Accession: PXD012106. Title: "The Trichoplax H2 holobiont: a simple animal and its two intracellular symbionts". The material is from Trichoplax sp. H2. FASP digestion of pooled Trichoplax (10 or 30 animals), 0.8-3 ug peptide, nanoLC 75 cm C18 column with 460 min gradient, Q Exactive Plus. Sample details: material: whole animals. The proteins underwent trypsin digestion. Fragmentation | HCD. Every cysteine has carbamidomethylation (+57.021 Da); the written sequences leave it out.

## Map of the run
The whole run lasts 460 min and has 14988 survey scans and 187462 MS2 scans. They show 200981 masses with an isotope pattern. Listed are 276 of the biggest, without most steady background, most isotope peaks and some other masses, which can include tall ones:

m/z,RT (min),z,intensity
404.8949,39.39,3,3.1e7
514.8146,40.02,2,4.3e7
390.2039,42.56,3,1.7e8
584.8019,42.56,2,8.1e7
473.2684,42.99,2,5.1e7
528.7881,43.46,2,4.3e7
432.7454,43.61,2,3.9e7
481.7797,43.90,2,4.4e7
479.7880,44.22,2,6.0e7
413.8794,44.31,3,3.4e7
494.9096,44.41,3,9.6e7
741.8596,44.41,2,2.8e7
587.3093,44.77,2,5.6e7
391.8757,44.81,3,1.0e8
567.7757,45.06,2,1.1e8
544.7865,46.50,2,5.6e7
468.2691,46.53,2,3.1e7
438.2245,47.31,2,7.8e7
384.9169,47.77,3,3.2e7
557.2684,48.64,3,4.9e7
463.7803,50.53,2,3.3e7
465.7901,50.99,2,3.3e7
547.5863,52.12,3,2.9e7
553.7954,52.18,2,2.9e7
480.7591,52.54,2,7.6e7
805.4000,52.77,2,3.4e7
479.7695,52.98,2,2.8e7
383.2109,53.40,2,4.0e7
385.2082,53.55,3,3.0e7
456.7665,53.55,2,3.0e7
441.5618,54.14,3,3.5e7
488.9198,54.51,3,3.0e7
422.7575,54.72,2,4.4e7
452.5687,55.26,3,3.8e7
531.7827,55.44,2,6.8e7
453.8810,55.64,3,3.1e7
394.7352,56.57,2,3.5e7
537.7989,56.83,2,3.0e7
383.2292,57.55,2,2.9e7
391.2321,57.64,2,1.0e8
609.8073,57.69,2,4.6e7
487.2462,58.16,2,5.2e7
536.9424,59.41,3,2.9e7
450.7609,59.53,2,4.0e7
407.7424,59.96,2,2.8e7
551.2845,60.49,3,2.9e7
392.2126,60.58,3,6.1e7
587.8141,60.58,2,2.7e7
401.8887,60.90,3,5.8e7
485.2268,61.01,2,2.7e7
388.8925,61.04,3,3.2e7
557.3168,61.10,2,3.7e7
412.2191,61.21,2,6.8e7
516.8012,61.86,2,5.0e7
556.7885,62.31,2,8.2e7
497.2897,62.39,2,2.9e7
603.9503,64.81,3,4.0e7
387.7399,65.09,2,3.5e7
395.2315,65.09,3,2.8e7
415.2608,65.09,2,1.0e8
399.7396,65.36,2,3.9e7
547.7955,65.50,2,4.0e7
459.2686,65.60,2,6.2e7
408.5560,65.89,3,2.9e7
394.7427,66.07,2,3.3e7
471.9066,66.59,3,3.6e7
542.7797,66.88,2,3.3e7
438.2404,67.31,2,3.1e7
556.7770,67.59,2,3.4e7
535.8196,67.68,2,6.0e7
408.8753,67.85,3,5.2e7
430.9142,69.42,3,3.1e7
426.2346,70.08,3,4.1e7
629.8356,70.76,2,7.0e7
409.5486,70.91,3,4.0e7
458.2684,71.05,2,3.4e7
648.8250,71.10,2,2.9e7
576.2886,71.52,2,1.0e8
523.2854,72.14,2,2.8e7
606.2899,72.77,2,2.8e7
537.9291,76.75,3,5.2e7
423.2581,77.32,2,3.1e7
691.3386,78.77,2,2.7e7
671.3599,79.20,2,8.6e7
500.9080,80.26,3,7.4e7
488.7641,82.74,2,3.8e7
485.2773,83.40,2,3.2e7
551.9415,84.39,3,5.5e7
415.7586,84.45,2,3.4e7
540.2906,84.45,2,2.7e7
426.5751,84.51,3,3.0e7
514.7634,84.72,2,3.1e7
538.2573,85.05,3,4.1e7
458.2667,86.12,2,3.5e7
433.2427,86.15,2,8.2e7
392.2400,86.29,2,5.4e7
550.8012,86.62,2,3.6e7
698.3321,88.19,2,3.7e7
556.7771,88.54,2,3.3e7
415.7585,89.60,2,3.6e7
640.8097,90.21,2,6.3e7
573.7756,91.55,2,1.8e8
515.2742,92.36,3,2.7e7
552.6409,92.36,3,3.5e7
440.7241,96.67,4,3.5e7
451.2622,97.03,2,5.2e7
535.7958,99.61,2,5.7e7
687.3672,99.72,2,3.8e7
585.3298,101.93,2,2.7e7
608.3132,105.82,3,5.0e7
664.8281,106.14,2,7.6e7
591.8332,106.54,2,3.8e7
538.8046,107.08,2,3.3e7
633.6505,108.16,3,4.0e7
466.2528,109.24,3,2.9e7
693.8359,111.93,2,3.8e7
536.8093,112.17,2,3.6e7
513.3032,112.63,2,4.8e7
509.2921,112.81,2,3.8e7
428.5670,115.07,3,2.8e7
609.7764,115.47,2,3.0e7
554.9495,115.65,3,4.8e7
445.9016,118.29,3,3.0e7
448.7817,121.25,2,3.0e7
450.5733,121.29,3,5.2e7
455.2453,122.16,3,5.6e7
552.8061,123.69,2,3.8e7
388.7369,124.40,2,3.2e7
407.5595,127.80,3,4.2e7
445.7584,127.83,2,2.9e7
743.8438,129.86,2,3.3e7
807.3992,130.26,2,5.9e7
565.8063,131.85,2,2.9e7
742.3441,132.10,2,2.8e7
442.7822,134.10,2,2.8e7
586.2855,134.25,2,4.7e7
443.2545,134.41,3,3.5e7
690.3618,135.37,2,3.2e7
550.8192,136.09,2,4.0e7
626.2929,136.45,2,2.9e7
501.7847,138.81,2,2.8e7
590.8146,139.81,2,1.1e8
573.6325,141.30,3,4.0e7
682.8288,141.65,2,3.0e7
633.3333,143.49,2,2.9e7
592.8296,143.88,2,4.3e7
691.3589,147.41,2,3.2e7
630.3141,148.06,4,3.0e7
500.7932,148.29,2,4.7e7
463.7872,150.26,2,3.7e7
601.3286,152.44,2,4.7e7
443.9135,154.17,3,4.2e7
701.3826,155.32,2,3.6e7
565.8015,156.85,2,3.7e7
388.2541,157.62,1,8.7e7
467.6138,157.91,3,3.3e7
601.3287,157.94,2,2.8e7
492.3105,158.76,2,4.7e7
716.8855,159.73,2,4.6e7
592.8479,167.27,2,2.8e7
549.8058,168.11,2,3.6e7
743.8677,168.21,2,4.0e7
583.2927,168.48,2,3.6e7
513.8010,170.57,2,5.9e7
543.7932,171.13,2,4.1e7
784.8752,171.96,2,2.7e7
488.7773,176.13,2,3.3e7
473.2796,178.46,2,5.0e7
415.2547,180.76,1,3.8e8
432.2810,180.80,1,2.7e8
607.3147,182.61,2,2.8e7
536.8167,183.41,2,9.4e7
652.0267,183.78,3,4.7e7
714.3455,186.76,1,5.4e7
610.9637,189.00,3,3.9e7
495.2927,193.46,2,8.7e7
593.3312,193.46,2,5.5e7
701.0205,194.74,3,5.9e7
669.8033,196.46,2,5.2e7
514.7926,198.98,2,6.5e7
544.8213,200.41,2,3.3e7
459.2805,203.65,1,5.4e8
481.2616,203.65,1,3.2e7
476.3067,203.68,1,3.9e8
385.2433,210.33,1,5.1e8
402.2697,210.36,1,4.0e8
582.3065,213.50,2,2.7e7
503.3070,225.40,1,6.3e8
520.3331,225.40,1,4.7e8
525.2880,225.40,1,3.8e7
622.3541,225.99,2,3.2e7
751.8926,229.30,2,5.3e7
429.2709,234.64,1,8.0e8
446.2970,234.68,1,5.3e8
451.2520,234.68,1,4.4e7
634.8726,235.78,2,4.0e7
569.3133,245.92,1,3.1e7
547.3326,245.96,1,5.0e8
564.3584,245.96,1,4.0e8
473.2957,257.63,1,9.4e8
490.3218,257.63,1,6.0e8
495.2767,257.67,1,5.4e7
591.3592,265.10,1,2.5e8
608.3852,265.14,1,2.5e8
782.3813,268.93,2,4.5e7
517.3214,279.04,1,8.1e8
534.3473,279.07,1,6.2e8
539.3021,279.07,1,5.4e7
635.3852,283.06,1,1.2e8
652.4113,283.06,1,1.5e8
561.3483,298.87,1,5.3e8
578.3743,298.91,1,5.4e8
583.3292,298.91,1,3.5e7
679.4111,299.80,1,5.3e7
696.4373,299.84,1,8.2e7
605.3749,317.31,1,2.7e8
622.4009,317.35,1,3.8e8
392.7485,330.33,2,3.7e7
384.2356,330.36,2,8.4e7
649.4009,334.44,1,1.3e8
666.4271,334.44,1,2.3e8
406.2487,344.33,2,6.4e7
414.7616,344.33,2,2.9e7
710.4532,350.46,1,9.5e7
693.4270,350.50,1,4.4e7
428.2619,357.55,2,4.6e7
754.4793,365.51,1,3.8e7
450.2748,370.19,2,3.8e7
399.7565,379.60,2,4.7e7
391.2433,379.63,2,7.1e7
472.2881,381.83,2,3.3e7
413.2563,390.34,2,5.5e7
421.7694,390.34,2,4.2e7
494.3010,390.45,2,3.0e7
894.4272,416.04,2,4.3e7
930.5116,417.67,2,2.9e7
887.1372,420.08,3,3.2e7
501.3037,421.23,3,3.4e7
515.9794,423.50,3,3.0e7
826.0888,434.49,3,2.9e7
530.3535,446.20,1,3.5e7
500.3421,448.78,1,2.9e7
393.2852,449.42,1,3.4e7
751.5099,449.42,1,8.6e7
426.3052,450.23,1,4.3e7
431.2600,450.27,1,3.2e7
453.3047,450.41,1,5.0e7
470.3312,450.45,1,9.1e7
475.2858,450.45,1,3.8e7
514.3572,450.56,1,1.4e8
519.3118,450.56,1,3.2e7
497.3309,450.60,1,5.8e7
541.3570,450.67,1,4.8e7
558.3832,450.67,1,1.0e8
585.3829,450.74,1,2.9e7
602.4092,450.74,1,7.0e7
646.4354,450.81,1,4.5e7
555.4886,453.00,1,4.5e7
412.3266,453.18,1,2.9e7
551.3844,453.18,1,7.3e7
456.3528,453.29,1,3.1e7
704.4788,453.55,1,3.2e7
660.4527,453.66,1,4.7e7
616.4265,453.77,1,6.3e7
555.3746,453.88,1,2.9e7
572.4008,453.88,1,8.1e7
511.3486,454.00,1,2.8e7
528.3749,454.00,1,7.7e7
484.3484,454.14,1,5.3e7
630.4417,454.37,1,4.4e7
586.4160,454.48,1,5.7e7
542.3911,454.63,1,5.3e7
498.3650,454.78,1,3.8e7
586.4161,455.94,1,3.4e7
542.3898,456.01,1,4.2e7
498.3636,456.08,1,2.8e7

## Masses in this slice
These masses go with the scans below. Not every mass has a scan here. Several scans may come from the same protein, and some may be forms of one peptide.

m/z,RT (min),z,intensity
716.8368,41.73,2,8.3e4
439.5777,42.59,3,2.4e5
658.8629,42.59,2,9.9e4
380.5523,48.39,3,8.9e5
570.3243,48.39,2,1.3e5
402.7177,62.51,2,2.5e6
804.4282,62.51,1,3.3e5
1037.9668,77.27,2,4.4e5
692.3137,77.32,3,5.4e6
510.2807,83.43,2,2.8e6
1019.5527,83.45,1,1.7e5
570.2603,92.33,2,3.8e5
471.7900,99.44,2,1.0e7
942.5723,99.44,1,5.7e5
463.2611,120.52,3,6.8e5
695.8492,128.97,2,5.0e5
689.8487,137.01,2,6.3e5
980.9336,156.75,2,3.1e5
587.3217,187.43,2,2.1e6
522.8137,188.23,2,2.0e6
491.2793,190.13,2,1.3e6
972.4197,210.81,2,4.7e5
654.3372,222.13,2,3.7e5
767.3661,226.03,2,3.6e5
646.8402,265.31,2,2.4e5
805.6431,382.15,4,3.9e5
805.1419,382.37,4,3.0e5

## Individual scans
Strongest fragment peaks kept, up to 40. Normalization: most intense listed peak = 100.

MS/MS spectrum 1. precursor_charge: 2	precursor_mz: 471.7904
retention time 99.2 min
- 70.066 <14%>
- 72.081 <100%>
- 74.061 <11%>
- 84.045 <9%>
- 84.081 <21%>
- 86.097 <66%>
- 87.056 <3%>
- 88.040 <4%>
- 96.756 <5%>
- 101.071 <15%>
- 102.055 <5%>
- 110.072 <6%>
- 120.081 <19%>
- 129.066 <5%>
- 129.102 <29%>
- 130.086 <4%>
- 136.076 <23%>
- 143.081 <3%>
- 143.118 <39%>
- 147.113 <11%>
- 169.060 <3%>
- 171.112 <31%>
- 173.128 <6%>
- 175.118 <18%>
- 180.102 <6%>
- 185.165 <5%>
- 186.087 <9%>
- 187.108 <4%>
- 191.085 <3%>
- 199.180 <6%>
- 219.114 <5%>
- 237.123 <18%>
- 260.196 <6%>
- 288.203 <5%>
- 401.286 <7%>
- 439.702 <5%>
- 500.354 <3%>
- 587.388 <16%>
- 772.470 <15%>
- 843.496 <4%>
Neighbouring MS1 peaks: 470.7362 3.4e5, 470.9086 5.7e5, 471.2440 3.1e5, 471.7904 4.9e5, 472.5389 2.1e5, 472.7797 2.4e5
ID: VAGQSVLLR, probability 0.99
Explained peaks: 72.081 V immonium, 84.045 Q-NH3 immonium, 86.097 L/I immonium, 101.071 Q immonium, 129.066 internal AG, 143.118 a2, 171.112 b2, 175.118 y1, 186.087 internal GQ, 187.108 internal SV, 288.203 y2, 401.286 y3, 500.354 y4, 587.388 y5, 772.470 y7, 843.496 y8

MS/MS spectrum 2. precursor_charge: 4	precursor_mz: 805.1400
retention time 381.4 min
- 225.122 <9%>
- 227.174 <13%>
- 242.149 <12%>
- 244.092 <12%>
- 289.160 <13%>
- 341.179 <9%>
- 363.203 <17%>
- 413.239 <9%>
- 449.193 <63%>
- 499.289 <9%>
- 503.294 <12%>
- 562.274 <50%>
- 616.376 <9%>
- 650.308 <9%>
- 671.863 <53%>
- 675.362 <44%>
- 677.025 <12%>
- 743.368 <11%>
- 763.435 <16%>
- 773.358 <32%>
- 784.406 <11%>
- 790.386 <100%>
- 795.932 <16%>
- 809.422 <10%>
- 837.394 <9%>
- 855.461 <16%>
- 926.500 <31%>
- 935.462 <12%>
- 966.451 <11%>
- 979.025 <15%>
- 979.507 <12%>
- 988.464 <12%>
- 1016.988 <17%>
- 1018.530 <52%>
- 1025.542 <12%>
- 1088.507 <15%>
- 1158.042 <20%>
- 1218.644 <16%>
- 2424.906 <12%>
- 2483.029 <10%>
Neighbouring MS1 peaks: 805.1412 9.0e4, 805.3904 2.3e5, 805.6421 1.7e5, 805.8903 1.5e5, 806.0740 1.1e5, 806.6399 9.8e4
ID: VKDVNEGIAVCTDALKENENDIDLLCNR, probability 0.90
Explained peaks: 227.174 internal LL, 242.149 internal GIA, 244.092 internal NE, 289.160 y2, 449.193 y3, 562.274 y4, 675.362 y5, 773.358 y6-NH3, 784.406 b15-H2O 2+, 790.386 y6, 855.461 b8, 926.500 b9, 966.451 y16 2+, 1016.988 y17 2+, 1088.507 y18-NH3 2+, 1158.042 b21 2+

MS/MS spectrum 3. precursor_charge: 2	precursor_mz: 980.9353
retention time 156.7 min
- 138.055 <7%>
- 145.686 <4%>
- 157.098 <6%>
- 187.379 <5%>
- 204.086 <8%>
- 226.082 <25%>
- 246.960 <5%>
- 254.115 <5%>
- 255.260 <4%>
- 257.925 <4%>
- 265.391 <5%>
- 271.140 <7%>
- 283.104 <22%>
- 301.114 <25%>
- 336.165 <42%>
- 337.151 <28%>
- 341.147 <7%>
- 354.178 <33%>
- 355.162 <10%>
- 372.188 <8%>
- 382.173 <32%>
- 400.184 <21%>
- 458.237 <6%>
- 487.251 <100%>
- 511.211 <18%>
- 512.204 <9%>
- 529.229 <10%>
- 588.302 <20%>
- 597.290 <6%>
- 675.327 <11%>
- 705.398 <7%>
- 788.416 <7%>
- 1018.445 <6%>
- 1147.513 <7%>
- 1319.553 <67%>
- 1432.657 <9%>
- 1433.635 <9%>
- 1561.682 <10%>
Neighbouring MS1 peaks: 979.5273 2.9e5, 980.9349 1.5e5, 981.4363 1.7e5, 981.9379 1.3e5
ID: ENGVEIGDEDDLSTPNEK, probability 0.99
Explained peaks: 157.098 internal GV, 226.082 b2-H2O, 271.140 internal NGV, 283.104 b3-H2O, 301.114 b3, 341.147 internal PNE, 372.188 y3-H2O, 382.173 b4-H2O, 400.184 b4, 487.251 y4, 511.211 b5-H2O, 512.204 b5-NH3, 529.229 b5, 588.302 y5, 675.327 y6, 788.416 y7, 1147.513 y10, 1319.553 y12, 1432.657 y13, 1561.682 y14

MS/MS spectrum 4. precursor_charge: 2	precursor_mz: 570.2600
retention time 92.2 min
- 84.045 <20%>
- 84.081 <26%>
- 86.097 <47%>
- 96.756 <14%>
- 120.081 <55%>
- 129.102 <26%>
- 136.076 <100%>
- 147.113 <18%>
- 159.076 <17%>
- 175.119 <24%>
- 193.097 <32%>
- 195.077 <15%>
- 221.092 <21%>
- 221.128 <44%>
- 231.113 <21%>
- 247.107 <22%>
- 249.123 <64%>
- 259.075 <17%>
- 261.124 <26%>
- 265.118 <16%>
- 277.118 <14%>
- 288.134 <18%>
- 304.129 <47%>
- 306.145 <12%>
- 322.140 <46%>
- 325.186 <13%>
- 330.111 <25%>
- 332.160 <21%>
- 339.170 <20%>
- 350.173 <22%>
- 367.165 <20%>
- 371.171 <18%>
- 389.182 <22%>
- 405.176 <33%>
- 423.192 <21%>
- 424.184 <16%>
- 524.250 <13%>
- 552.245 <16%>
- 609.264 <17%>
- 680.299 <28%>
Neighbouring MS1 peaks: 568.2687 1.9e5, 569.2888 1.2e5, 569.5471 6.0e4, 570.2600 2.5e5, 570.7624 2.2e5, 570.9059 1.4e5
ID: QM(ox)AIAGDFDR, probability 0.90
Explained peaks: 84.045 Q-NH3 immonium, 86.097 L/I immonium, 120.081 F immonium, 175.119 y1, 259.075 b2-NH3, 330.111 b3-NH3, 552.245 y4, 609.264 y5, 680.299 y6

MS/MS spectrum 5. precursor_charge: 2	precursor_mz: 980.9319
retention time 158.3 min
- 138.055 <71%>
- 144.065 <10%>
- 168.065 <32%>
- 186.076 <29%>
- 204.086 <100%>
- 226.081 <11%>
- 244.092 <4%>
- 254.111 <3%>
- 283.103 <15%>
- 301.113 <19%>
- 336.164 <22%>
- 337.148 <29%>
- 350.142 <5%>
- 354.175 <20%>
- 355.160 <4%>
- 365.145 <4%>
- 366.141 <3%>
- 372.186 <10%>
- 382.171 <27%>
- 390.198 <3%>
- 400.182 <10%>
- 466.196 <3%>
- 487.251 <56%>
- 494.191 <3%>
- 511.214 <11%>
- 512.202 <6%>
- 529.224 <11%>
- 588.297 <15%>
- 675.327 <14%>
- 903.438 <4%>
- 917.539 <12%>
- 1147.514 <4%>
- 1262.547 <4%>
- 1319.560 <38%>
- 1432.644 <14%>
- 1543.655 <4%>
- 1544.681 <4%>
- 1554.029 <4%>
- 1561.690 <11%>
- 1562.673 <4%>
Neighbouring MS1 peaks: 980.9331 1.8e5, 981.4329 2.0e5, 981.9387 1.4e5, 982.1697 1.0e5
The same precursor as scan 3, but 2 min later. The peaks in common include scan 3's b5, y4, y5, y6, y10, y12, y13 and y14.
ID: ENGVEIGDEDDLSTPNEK, probability 0.99
Explained peaks: 226.081 b2-H2O, 244.092 b2, 283.103 b3-H2O, 301.113 b3, 372.186 y3-H2O, 382.171 b4-H2O, 390.198 y3, 400.182 b4, 487.251 y4, 511.214 b5-H2O, 512.202 b5-NH3, 529.224 b5, 588.297 y5, 675.327 y6, 903.438 y8, 1147.514 y10, 1262.547 y11, 1319.560 y12, 1432.644 y13, 1543.655 y14-H2O, 1544.681 y14-NH3, 1561.690 y14

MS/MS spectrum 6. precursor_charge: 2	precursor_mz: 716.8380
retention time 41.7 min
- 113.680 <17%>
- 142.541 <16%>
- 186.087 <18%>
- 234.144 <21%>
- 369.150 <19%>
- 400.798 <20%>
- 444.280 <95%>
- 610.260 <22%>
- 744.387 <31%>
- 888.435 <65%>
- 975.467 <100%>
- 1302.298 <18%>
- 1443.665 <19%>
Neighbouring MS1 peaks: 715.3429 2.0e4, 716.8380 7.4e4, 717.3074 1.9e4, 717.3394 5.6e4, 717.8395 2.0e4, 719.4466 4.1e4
ID: ANNSASGSGDQPLSK, probability 0.90
Explained peaks: 186.087 b2, 234.144 y2, 369.150 b4-H2O, 444.280 y4, 744.387 y7, 888.435 y9, 975.467 y10

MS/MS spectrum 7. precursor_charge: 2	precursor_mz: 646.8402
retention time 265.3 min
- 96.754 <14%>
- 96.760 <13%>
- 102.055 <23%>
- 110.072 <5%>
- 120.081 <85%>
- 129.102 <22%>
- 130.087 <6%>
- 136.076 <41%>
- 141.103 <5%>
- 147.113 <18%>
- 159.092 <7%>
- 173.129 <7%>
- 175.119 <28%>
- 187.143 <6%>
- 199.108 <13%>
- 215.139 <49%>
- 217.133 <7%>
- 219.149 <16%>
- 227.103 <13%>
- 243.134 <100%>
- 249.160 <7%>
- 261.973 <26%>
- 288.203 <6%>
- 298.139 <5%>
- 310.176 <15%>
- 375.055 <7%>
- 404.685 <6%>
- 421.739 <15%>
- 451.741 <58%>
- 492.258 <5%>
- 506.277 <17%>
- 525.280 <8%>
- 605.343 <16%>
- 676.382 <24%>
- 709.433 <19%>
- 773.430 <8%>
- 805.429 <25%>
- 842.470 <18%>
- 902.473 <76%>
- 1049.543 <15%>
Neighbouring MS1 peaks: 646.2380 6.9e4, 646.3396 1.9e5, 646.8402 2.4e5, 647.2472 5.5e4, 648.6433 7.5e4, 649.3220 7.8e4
ID: LEFPEAVSMLR selected as M+1, probability 0.99
Explained peaks: 102.055 E immonium, 120.081 F immonium, 175.119 y1, 199.108 internal PE-CO, 215.139 a2, 227.103 internal PE, 243.134 b2, 288.203 y2, 298.139 internal PEA, 451.741 y8 2+, 506.277 y4, 525.280 y9 2+, 605.343 y5, 676.382 y6, 805.429 y7, 902.473 y8, 1049.543 y9

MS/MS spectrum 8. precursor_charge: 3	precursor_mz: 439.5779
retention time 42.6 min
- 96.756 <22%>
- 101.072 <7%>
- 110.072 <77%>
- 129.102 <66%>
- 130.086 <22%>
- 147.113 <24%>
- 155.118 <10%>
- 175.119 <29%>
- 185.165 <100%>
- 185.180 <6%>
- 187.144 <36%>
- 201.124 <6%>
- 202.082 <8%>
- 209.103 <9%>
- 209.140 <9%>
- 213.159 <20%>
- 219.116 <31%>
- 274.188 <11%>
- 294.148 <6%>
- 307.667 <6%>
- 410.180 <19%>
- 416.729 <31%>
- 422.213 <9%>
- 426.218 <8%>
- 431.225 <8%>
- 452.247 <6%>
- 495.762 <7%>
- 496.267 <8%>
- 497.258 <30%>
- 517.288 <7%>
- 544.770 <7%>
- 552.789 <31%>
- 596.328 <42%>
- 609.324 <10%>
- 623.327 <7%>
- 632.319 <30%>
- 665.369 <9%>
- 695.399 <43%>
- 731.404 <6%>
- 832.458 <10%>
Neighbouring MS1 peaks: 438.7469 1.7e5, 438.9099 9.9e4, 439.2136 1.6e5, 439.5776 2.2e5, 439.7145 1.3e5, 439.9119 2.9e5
ID: VLNSAHVVAHNR, probability 0.99
Explained peaks: 110.072 H immonium, 175.119 y1, 185.165 a2, 202.082 internal NS, 209.103 internal AH, 213.159 b2, 410.180 internal NSAH, 416.729 y7 2+, 422.213 internal VAHN, 426.218 y3, 452.247 y8 2+, 495.762 y9 2+, 496.267 y9 2+ M+1, 497.258 y4, 552.789 y10 2+, 596.328 y5, 609.324 y11 2+, 695.399 y6, 832.458 y7

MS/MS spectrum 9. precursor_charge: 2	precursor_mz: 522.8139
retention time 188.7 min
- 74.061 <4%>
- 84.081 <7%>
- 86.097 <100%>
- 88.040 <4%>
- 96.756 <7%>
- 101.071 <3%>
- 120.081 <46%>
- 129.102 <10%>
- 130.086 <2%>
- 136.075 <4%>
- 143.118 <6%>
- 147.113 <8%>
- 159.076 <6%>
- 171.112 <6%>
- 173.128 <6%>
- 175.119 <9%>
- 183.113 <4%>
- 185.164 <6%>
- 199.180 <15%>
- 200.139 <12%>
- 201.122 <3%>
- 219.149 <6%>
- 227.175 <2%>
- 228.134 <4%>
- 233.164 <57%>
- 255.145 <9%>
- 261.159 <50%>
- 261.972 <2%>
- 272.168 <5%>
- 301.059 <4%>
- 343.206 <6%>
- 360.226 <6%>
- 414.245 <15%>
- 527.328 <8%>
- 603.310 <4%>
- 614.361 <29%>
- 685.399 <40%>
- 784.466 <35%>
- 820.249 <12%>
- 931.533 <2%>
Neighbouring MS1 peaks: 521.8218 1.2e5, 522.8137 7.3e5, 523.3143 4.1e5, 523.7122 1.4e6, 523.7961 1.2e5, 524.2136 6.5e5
ID: LFVASLAAPR, probability 0.99
Explained peaks: 86.097 L/I immonium, 120.081 F immonium, 143.118 internal VA-CO, 159.076 internal AS, 171.112 internal VA, 173.128 internal SL-CO, 175.119 y1, 183.113 internal SL-H2O, 201.122 internal SL, 233.164 a2, 255.145 y2-NH3, 261.159 b2, 272.168 y2, 343.206 y3, 360.226 b3, 414.245 y4, 527.328 y5, 614.361 y6, 685.399 y7, 784.466 y8, 931.533 y9

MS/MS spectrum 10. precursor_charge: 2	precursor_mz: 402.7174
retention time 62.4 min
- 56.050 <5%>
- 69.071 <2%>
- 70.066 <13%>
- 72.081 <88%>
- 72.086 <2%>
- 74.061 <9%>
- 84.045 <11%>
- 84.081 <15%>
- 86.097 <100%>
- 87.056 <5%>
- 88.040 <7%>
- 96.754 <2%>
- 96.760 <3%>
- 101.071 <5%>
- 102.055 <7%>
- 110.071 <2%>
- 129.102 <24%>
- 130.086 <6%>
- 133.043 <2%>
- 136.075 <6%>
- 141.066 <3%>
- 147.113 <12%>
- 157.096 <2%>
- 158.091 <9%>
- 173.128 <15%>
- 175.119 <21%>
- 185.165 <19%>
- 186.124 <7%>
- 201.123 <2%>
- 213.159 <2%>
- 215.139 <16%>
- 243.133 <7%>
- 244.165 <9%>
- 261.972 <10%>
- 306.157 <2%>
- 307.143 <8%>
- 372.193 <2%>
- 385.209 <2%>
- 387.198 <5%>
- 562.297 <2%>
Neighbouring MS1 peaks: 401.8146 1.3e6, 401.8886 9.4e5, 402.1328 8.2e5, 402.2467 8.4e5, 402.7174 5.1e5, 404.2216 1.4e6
ID: LEAALCK, probability 0.95
Explained peaks: 84.045 E-H2O immonium, 84.081 K-NH3 immonium, 86.097 L/I immonium, 102.055 E immonium, 129.102 y1-H2O, 130.086 y1-NH3, 133.043 C(cam) immonium, 147.113 y1, 215.139 a2, 243.133 b2, 307.143 y2, 385.209 b4, 562.297 y5

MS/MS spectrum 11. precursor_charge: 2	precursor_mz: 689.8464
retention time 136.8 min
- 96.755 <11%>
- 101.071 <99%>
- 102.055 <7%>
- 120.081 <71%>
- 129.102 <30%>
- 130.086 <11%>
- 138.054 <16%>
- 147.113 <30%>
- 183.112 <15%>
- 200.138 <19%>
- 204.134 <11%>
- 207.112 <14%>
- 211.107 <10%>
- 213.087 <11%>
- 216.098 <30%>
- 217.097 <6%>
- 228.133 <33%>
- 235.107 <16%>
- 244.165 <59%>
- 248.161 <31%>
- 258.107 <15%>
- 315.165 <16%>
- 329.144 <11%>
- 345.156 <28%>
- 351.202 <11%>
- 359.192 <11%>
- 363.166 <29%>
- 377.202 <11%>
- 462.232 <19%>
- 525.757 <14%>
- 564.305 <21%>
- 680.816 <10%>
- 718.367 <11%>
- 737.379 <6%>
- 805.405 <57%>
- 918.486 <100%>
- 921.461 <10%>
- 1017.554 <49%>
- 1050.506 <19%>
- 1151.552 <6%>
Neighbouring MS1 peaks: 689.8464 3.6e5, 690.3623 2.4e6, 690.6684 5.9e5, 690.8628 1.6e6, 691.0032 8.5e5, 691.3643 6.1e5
ID: INTESYQDAIPK, probability 0.90
Explained peaks: 101.071 Q immonium, 102.055 E immonium, 129.102 y1-H2O, 130.086 y1-NH3, 147.113 y1, 200.138 a2, 211.107 b2-NH3, 228.133 b2, 244.165 y2, 525.757 y9 2+, 921.461 y8, 1050.506 y9, 1151.552 y10
Probable co-eluting peptide: FSQVLSNNLETK/2 at m/z 690.36, with 235.107 b2, 248.161 y2, 363.166 b3, 377.202 y3, 462.232 b4, 718.367 y6, 805.405 y7, 918.486 y8, 1017.554 y9

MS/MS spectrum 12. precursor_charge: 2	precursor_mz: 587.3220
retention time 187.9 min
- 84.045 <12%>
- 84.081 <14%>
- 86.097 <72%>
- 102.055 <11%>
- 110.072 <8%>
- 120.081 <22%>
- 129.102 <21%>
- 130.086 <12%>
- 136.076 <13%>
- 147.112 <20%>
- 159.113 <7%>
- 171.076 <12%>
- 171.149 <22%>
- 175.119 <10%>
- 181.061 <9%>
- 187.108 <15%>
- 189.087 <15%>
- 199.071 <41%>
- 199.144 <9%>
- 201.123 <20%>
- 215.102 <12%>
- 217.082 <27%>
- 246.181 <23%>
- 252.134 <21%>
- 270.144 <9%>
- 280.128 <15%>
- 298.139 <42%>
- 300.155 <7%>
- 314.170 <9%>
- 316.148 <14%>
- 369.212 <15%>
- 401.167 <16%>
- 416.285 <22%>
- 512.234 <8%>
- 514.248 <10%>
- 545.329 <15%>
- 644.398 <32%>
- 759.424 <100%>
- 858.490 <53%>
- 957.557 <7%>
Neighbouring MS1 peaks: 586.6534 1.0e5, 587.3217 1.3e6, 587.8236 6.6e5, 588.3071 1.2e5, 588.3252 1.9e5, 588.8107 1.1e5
ID: ESVVDVEGIVK, probability 0.99
Explained peaks: 84.045 E-H2O immonium, 84.081 K-NH3 immonium, 86.097 L/I immonium, 102.055 a1, 129.102 y1-H2O, 130.086 y1-NH3, 147.112 y1, 159.113 internal SV-CO, 171.149 internal VV-CO, 187.108 internal SV, 189.087 a2, 199.071 b2-H2O, 199.144 internal VV, 215.102 internal VD, 217.082 b2, 246.181 y2, 298.139 b3-H2O, 300.155 internal EGI, 314.170 internal VVD, 316.148 b3, 401.167 internal DVEG, 416.285 y4, 512.234 b5-H2O, 545.329 y5, 644.398 y6, 759.424 y7, 858.490 y8, 957.557 y9

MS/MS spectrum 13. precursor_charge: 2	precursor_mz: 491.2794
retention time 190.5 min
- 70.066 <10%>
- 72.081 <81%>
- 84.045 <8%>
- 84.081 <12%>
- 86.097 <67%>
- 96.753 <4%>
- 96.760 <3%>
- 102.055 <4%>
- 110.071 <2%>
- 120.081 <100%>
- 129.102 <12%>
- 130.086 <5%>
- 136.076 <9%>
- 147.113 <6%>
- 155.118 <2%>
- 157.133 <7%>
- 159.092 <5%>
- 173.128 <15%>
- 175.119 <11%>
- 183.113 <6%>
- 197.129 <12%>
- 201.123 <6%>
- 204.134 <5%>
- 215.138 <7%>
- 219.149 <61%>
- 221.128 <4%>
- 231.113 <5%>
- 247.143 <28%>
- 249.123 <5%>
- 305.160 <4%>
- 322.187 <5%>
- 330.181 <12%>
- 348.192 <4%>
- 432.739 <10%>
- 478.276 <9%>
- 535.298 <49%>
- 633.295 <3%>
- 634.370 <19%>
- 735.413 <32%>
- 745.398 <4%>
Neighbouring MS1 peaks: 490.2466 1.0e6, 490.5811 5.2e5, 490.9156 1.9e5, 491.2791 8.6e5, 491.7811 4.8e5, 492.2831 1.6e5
ID: VFTVGGVFR, probability 0.99
Explained peaks: 72.081 V immonium, 120.081 F immonium, 173.128 internal TV-CO, 175.119 y1, 183.113 internal TV-H2O, 201.123 internal TV, 219.149 a2, 221.128 internal FT-CO, 231.113 internal FT-H2O, 247.143 b2, 249.123 internal FT, 305.160 y2-NH3, 322.187 y2, 330.181 b3-H2O, 348.192 b3, 432.739 y8-H2O 2+, 478.276 y4, 535.298 y5, 634.370 y6, 735.413 y7

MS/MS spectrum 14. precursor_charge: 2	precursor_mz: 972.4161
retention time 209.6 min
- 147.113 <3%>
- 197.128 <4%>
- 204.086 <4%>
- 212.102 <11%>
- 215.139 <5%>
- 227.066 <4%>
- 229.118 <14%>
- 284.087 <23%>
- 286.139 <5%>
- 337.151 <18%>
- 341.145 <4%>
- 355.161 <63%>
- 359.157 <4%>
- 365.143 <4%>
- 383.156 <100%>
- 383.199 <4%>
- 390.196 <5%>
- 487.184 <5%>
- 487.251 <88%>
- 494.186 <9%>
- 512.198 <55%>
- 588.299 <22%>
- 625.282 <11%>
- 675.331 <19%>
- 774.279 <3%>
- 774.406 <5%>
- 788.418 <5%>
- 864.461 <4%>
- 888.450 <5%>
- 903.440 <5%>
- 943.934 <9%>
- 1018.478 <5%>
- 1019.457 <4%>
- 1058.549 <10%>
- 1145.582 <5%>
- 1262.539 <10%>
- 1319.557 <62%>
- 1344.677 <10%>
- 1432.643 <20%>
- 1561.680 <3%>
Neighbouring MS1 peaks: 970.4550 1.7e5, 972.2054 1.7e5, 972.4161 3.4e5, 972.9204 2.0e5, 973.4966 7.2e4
Compared with scan 5, this peptide measures about 17.03 Da lighter. Recurring here: that scan's y4, y5, y6, y8, y11, y12, y13 and y14. Moved by the same mass: that scan's b2 to 227.066, b3 to 284.087, b4 to 383.156, b5 to 512.198.
ID: EN(-nh3)GVEIGDEDDLSTPNEK, probability 0.75
Explained peaks: 147.113 y1, 212.102 internal PN, 227.066 b2, 229.118 internal VE, 284.087 b3, 286.139 internal GVE, 341.145 internal PNE, 355.161 a4, 365.143 b4-H2O, 383.156 b4, 390.196 y3, 487.251 y4, 494.186 b5-H2O, 512.198 b5, 588.299 y5, 625.282 b6, 675.331 y6, 788.418 y7, 903.440 y8, 1018.478 y9, 1262.539 y11, 1319.557 y12, 1432.643 y13, 1561.680 y14

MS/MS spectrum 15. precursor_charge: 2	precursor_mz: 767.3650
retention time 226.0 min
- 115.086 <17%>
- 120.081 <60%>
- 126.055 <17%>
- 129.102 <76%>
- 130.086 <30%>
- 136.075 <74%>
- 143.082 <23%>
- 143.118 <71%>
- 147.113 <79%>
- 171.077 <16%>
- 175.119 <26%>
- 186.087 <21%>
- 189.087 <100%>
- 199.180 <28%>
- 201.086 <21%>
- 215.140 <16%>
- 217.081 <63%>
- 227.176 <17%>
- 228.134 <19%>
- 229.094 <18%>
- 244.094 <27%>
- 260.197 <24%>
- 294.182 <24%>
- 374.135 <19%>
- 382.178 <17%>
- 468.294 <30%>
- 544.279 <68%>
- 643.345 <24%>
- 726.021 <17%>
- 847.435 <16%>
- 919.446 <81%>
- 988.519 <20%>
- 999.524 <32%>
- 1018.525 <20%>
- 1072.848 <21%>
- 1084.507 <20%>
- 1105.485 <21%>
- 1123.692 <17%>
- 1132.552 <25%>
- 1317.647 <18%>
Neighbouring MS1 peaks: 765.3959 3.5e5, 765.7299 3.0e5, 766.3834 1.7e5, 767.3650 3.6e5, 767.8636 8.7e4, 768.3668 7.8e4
ID: SEGGANVFEVSYFK, probability 0.99
Explained peaks: 120.081 F immonium, 129.102 y1-H2O, 130.086 y1-NH3, 136.075 Y immonium, 147.113 y1, 186.087 internal AN, 189.087 a2, 217.081 b2, 244.094 internal EGG, 294.182 y2, 544.279 y4, 643.345 y5, 919.446 y7, 1018.525 y8, 1132.552 y9, 1317.647 y12

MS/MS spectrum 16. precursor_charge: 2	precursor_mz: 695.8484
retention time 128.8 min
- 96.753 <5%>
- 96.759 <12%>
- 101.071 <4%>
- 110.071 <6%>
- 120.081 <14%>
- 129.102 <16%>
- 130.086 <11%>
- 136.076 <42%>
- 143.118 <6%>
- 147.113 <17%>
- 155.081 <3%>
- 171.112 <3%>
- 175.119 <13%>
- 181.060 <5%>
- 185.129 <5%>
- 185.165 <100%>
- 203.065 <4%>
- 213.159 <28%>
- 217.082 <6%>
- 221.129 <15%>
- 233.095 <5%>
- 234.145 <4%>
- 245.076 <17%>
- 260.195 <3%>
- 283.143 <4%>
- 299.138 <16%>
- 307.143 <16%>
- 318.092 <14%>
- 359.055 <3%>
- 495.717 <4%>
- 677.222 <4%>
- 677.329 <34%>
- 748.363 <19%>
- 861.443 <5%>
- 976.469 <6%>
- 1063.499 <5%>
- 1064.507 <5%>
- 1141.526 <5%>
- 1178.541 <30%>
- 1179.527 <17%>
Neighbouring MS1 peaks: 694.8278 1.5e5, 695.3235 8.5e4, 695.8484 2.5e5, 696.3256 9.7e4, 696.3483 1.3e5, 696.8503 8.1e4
ID: none found

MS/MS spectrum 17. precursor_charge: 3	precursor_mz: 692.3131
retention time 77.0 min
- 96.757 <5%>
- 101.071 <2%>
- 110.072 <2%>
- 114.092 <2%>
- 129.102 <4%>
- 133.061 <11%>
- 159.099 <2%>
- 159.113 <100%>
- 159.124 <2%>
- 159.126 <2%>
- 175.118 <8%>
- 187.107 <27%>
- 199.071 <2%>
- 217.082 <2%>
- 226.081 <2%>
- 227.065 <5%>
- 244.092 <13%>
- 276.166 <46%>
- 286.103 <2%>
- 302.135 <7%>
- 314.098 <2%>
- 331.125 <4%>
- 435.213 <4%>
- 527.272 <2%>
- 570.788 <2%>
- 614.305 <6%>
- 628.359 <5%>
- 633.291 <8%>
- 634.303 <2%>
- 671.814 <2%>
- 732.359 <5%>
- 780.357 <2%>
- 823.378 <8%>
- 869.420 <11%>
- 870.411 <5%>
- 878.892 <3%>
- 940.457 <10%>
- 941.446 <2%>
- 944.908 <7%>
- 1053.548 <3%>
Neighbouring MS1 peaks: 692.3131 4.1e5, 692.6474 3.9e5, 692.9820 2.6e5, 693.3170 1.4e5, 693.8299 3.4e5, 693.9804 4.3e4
ID: SVDQSSEDSSLAHVNQDTR, probability 0.99
Explained peaks: 101.071 Q immonium, 110.072 H immonium, 159.113 a2, 175.118 y1, 187.107 b2, 199.071 internal SE-H2O, 217.082 internal SE, 244.092 internal DQ, 276.166 y2, 302.135 b3, 331.125 internal DQS, 435.213 y7 2+, 527.272 y9 2+, 570.788 y10 2+, 614.305 y11 2+, 633.291 y5, 671.814 y12 2+, 732.359 y6, 823.378 y15 2+, 869.420 y7, 878.892 y16-NH3 2+, 940.457 y8, 944.908 y17 2+, 1053.548 y9

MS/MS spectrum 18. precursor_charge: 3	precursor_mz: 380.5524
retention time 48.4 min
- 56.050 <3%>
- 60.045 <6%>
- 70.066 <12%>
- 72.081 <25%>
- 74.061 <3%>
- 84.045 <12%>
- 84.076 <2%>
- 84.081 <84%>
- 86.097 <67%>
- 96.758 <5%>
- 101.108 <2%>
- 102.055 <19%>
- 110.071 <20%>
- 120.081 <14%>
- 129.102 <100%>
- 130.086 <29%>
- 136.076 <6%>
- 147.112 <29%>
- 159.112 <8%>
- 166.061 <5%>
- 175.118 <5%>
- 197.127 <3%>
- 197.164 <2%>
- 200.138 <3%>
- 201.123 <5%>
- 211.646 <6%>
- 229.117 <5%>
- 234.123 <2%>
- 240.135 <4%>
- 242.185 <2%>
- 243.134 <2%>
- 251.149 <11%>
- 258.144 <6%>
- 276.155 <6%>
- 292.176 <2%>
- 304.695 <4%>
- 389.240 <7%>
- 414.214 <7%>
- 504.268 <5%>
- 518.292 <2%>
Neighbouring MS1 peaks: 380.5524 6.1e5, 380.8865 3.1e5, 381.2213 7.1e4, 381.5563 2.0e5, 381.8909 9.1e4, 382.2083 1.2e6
ID: AKLHSVDLEK, probability 0.99
Explained peaks: 60.045 S immonium, 72.081 V immonium, 74.061 y1 2+, 84.045 E-H2O immonium, 84.081 K-NH3 immonium, 86.097 L/I immonium, 101.108 K immonium, 102.055 E immonium, 110.071 H immonium, 129.102 y1-H2O, 130.086 y1-NH3, 147.112 y1, 200.138 b2, 258.144 y2-H2O, 276.155 y2, 389.240 y3, 414.214 y7 2+, 504.268 y4

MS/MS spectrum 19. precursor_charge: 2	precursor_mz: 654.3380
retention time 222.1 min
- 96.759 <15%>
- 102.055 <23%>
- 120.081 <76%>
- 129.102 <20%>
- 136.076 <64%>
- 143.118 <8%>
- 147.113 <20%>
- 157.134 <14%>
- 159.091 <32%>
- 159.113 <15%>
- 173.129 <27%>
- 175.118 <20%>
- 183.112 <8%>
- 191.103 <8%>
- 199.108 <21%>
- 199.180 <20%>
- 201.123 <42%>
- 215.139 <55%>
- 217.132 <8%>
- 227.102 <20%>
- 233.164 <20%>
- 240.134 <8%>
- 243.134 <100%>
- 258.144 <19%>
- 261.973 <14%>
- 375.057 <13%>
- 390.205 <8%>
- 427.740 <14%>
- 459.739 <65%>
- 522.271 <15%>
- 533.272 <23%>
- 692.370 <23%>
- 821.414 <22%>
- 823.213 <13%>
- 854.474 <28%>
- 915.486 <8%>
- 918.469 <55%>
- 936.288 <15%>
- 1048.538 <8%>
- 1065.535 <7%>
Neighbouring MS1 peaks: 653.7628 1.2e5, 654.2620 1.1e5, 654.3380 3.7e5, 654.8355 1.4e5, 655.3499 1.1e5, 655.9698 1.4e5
ID: LEFPEAVSM(ox)LR, probability 0.99
Explained peaks: 102.055 E immonium, 120.081 F immonium, 175.118 y1, 199.108 internal PE-CO, 215.139 a2, 227.102 internal PE, 240.134 internal AVS-H2O, 243.134 b2, 258.144 internal AVS, 390.205 b3, 427.740 y8-CH4SO 2+, 459.739 y8 2+, 522.271 y4, 533.272 y9 2+, 692.370 y6, 821.414 y7, 854.474 y8-CH4SO, 918.469 y8, 1065.535 y9

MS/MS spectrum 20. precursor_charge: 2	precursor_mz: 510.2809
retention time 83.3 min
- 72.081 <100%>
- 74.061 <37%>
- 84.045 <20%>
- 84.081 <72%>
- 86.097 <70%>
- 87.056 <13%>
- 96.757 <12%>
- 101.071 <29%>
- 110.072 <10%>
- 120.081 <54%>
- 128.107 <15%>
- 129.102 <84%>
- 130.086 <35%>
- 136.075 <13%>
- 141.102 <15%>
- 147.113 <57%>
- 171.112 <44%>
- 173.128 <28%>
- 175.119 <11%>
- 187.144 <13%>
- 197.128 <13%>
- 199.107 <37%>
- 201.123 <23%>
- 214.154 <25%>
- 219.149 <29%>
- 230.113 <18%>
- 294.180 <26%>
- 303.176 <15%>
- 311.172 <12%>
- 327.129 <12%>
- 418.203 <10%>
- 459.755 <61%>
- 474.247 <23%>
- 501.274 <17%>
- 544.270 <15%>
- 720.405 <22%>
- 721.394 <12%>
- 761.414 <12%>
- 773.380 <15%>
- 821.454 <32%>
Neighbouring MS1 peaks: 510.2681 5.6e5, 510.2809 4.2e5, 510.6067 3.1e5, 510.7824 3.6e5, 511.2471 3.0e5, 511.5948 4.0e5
ID: TPTNQALFK, probability 0.99
Explained peaks: 74.061 a1, 84.045 Q-NH3 immonium, 84.081 K-NH3 immonium, 86.097 L/I immonium, 87.056 N immonium, 101.071 Q immonium, 120.081 F immonium, 129.102 y1-H2O, 130.086 y1-NH3, 147.113 y1, 171.112 a2, 199.107 b2, 294.180 y2, 459.755 y8 2+, 501.274 prec-H2O 2+, 720.405 y6, 821.454 y7

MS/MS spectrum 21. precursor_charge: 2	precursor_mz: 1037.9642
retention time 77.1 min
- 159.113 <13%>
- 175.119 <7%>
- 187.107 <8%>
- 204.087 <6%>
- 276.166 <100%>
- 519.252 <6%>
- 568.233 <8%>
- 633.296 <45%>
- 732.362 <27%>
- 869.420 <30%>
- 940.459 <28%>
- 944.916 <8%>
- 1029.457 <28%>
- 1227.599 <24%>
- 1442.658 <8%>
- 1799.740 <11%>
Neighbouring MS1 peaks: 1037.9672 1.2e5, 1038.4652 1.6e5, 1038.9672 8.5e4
The same neutral mass as scan 17, in a different charge state and at about the same time. Recurring here: that scan's b2, y1, y2, y5, y6, y7, y8 and y17 2+.
ID: SVDQSSEDSSLAHVNQDTR, probability 0.99
Explained peaks: 159.113 a2, 175.119 y1, 187.107 b2, 276.166 y2, 519.252 y4, 633.296 y5, 732.362 y6, 869.420 y7, 940.459 y8, 944.916 y17 2+, 1029.457 prec-NH3 2+, 1227.599 y11

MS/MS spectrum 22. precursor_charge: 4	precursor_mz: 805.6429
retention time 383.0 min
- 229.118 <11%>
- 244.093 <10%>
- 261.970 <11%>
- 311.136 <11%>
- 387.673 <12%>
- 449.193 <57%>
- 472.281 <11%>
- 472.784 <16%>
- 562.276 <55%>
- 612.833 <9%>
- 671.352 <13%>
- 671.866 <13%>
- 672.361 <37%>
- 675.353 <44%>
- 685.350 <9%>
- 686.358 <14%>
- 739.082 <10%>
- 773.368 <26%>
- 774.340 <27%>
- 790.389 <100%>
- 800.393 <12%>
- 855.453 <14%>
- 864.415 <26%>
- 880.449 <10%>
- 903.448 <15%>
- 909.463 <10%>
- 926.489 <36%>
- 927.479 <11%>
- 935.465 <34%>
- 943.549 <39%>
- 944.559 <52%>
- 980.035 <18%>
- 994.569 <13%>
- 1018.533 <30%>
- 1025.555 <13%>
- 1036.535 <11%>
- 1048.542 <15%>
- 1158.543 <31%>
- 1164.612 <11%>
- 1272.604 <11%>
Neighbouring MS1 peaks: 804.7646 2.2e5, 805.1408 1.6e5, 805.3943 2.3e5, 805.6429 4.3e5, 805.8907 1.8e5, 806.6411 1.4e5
ID: VKDVNEGIAVCTDALKENENDIDLLCNR selected as M+2, probability 0.75; VKDVNEGIAVCTDALKEN(deam)ENDIDLLCNR selected as M+1, probability 0.10
Deamidation and a 13C precursor both add about 1 Da.
Explained peaks (first sequence): 229.118 internal DI, 244.093 internal NE, 449.193 y3, 562.276 y4, 675.353 y5, 685.350 b6, 686.358 b6 M+1, 773.368 y6-NH3, 790.389 y6, 855.453 b8, 864.415 y14-H2O 2+, 909.463 b9-NH3, 926.489 b9, 1025.555 b10

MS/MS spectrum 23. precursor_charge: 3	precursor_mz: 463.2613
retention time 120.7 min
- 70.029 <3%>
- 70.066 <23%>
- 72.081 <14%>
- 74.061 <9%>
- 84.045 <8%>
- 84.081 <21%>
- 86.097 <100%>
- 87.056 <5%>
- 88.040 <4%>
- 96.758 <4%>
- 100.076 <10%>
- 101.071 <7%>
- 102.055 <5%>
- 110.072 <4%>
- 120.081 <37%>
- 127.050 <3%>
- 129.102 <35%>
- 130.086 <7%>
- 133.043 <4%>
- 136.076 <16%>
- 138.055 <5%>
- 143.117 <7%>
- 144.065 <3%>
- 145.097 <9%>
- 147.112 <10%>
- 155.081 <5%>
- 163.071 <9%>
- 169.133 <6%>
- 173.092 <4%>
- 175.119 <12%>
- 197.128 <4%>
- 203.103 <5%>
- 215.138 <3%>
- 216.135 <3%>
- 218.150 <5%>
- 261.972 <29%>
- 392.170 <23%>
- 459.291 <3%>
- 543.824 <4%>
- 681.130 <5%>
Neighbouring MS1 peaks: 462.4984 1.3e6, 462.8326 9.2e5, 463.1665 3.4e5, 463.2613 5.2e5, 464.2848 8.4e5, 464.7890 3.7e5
ID: ATEIRPNFLQAK, probability 0.80
Explained peaks: 70.066 P immonium, 74.061 y1 2+, 84.045 E-H2O immonium, 84.081 K-NH3 immonium, 86.097 L/I immonium, 87.056 N immonium, 101.071 Q immonium, 102.055 E immonium, 120.081 F immonium, 129.102 y1-H2O, 130.086 y1-NH3, 145.097 a2, 147.112 y1, 155.081 b2-H2O, 173.092 b2, 218.150 y2, 459.291 y4, 543.824 y9 2+

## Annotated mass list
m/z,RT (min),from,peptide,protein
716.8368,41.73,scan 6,ANNSASGSGDQPLSK,"Aspartate--tRNA ligase, cytoplasmic (B3RYB0)"
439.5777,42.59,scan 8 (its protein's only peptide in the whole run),VLNSAHVVAHNR,SF4 helicase domain-containing protein (B3RLA4) (rests on one peptide)
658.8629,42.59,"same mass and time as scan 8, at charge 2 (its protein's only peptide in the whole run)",VLNSAHVVAHNR,SF4 helicase domain-containing protein (B3RLA4) (rests on one peptide)
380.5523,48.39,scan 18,AKLHSVDLEK,"Aspartate--tRNA ligase, cytoplasmic (B3RYB0)"
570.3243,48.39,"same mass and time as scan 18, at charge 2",AKLHSVDLEK,"Aspartate--tRNA ligase, cytoplasmic (B3RYB0)"
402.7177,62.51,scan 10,LEAALCK,"Aspartate--tRNA ligase, cytoplasmic (B3RYB0)"
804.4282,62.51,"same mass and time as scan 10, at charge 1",LEAALCK,"Aspartate--tRNA ligase, cytoplasmic (B3RYB0)"
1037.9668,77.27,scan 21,SVDQSSEDSSLAHVNQDTR,"Aspartate--tRNA ligase, cytoplasmic (B3RYB0)"
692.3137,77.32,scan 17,SVDQSSEDSSLAHVNQDTR,"Aspartate--tRNA ligase, cytoplasmic (B3RYB0)"
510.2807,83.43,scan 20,TPTNQALFK,"Aspartate--tRNA ligase, cytoplasmic (B3RYB0)"
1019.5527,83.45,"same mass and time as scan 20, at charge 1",TPTNQALFK,"Aspartate--tRNA ligase, cytoplasmic (B3RYB0)"
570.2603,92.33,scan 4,QM(ox)AIAGDFDR,"Aspartate--tRNA ligase, cytoplasmic (B3RYB0)"
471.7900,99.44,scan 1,VAGQSVLLR,"Aspartate--tRNA ligase, cytoplasmic (B3RYB0)"
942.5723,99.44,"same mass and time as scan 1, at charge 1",VAGQSVLLR,"Aspartate--tRNA ligase, cytoplasmic (B3RYB0)"
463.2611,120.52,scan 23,ATEIRPNFLQAK (uncertain),"J domain-containing protein (B3SBM6), if the peptide is right"
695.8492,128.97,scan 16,unlabelled,-
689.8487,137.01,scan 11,INTESYQDAIPK,J domain-containing protein (B3SBM6)
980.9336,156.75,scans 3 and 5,ENGVEIGDEDDLSTPNEK,"Aspartate--tRNA ligase, cytoplasmic (B3RYB0)"
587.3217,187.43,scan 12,ESVVDVEGIVK,"Aspartate--tRNA ligase, cytoplasmic (B3RYB0)"
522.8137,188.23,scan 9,LFVASLAAPR,"Aspartate--tRNA ligase, cytoplasmic (B3RYB0)"
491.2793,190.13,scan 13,VFTVGGVFR,"Aspartate--tRNA ligase, cytoplasmic (B3RYB0)"
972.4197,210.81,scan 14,EN(-nh3)GVEIGDEDDLSTPNEK (uncertain),"Aspartate--tRNA ligase, cytoplasmic (B3RYB0), if the peptide is right"
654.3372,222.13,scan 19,LEFPEAVSM(ox)LR,"Aspartate--tRNA ligase, cytoplasmic (B3RYB0)"
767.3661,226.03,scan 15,SEGGANVFEVSYFK,"Aspartate--tRNA ligase, cytoplasmic (B3RYB0)"
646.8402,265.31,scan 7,LEFPEAVSMLR selected as M+1,"Aspartate--tRNA ligase, cytoplasmic (B3RYB0)"
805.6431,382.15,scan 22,VKDVNEGIAVCTDALKENENDIDLLCNR selected as M+2 (uncertain),J domain-containing protein (B3SBM6)
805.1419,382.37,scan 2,VKDVNEGIAVCTDALKENENDIDLLCNR,J domain-containing protein (B3SBM6)

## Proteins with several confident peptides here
- Scans 1, 3, 4, 5, 6, 7, 9, 10, 12, 13, 15, 17, 18, 19, 20 and 21: 13 peptides of Aspartate--tRNA ligase, cytoplasmic (TRIADDRAFT_56497, B3RYB0, Trichoplax adhaerens). These scans cover residues 7-21, 88-96, 144-154, 175-184, 195-213, 223-238, 262-275, 289-307, 380-408 and 476-485 of its 535 residues. Scan 14 may belong here too.
- Scans 2, 11 and 22: 2 peptides of J domain-containing protein (TRIADDRAFT_32828, B3SBM6, Trichoplax adhaerens). These scans cover residues 272-283 and 313-340 of its 498 residues. Scan 23 may belong here too.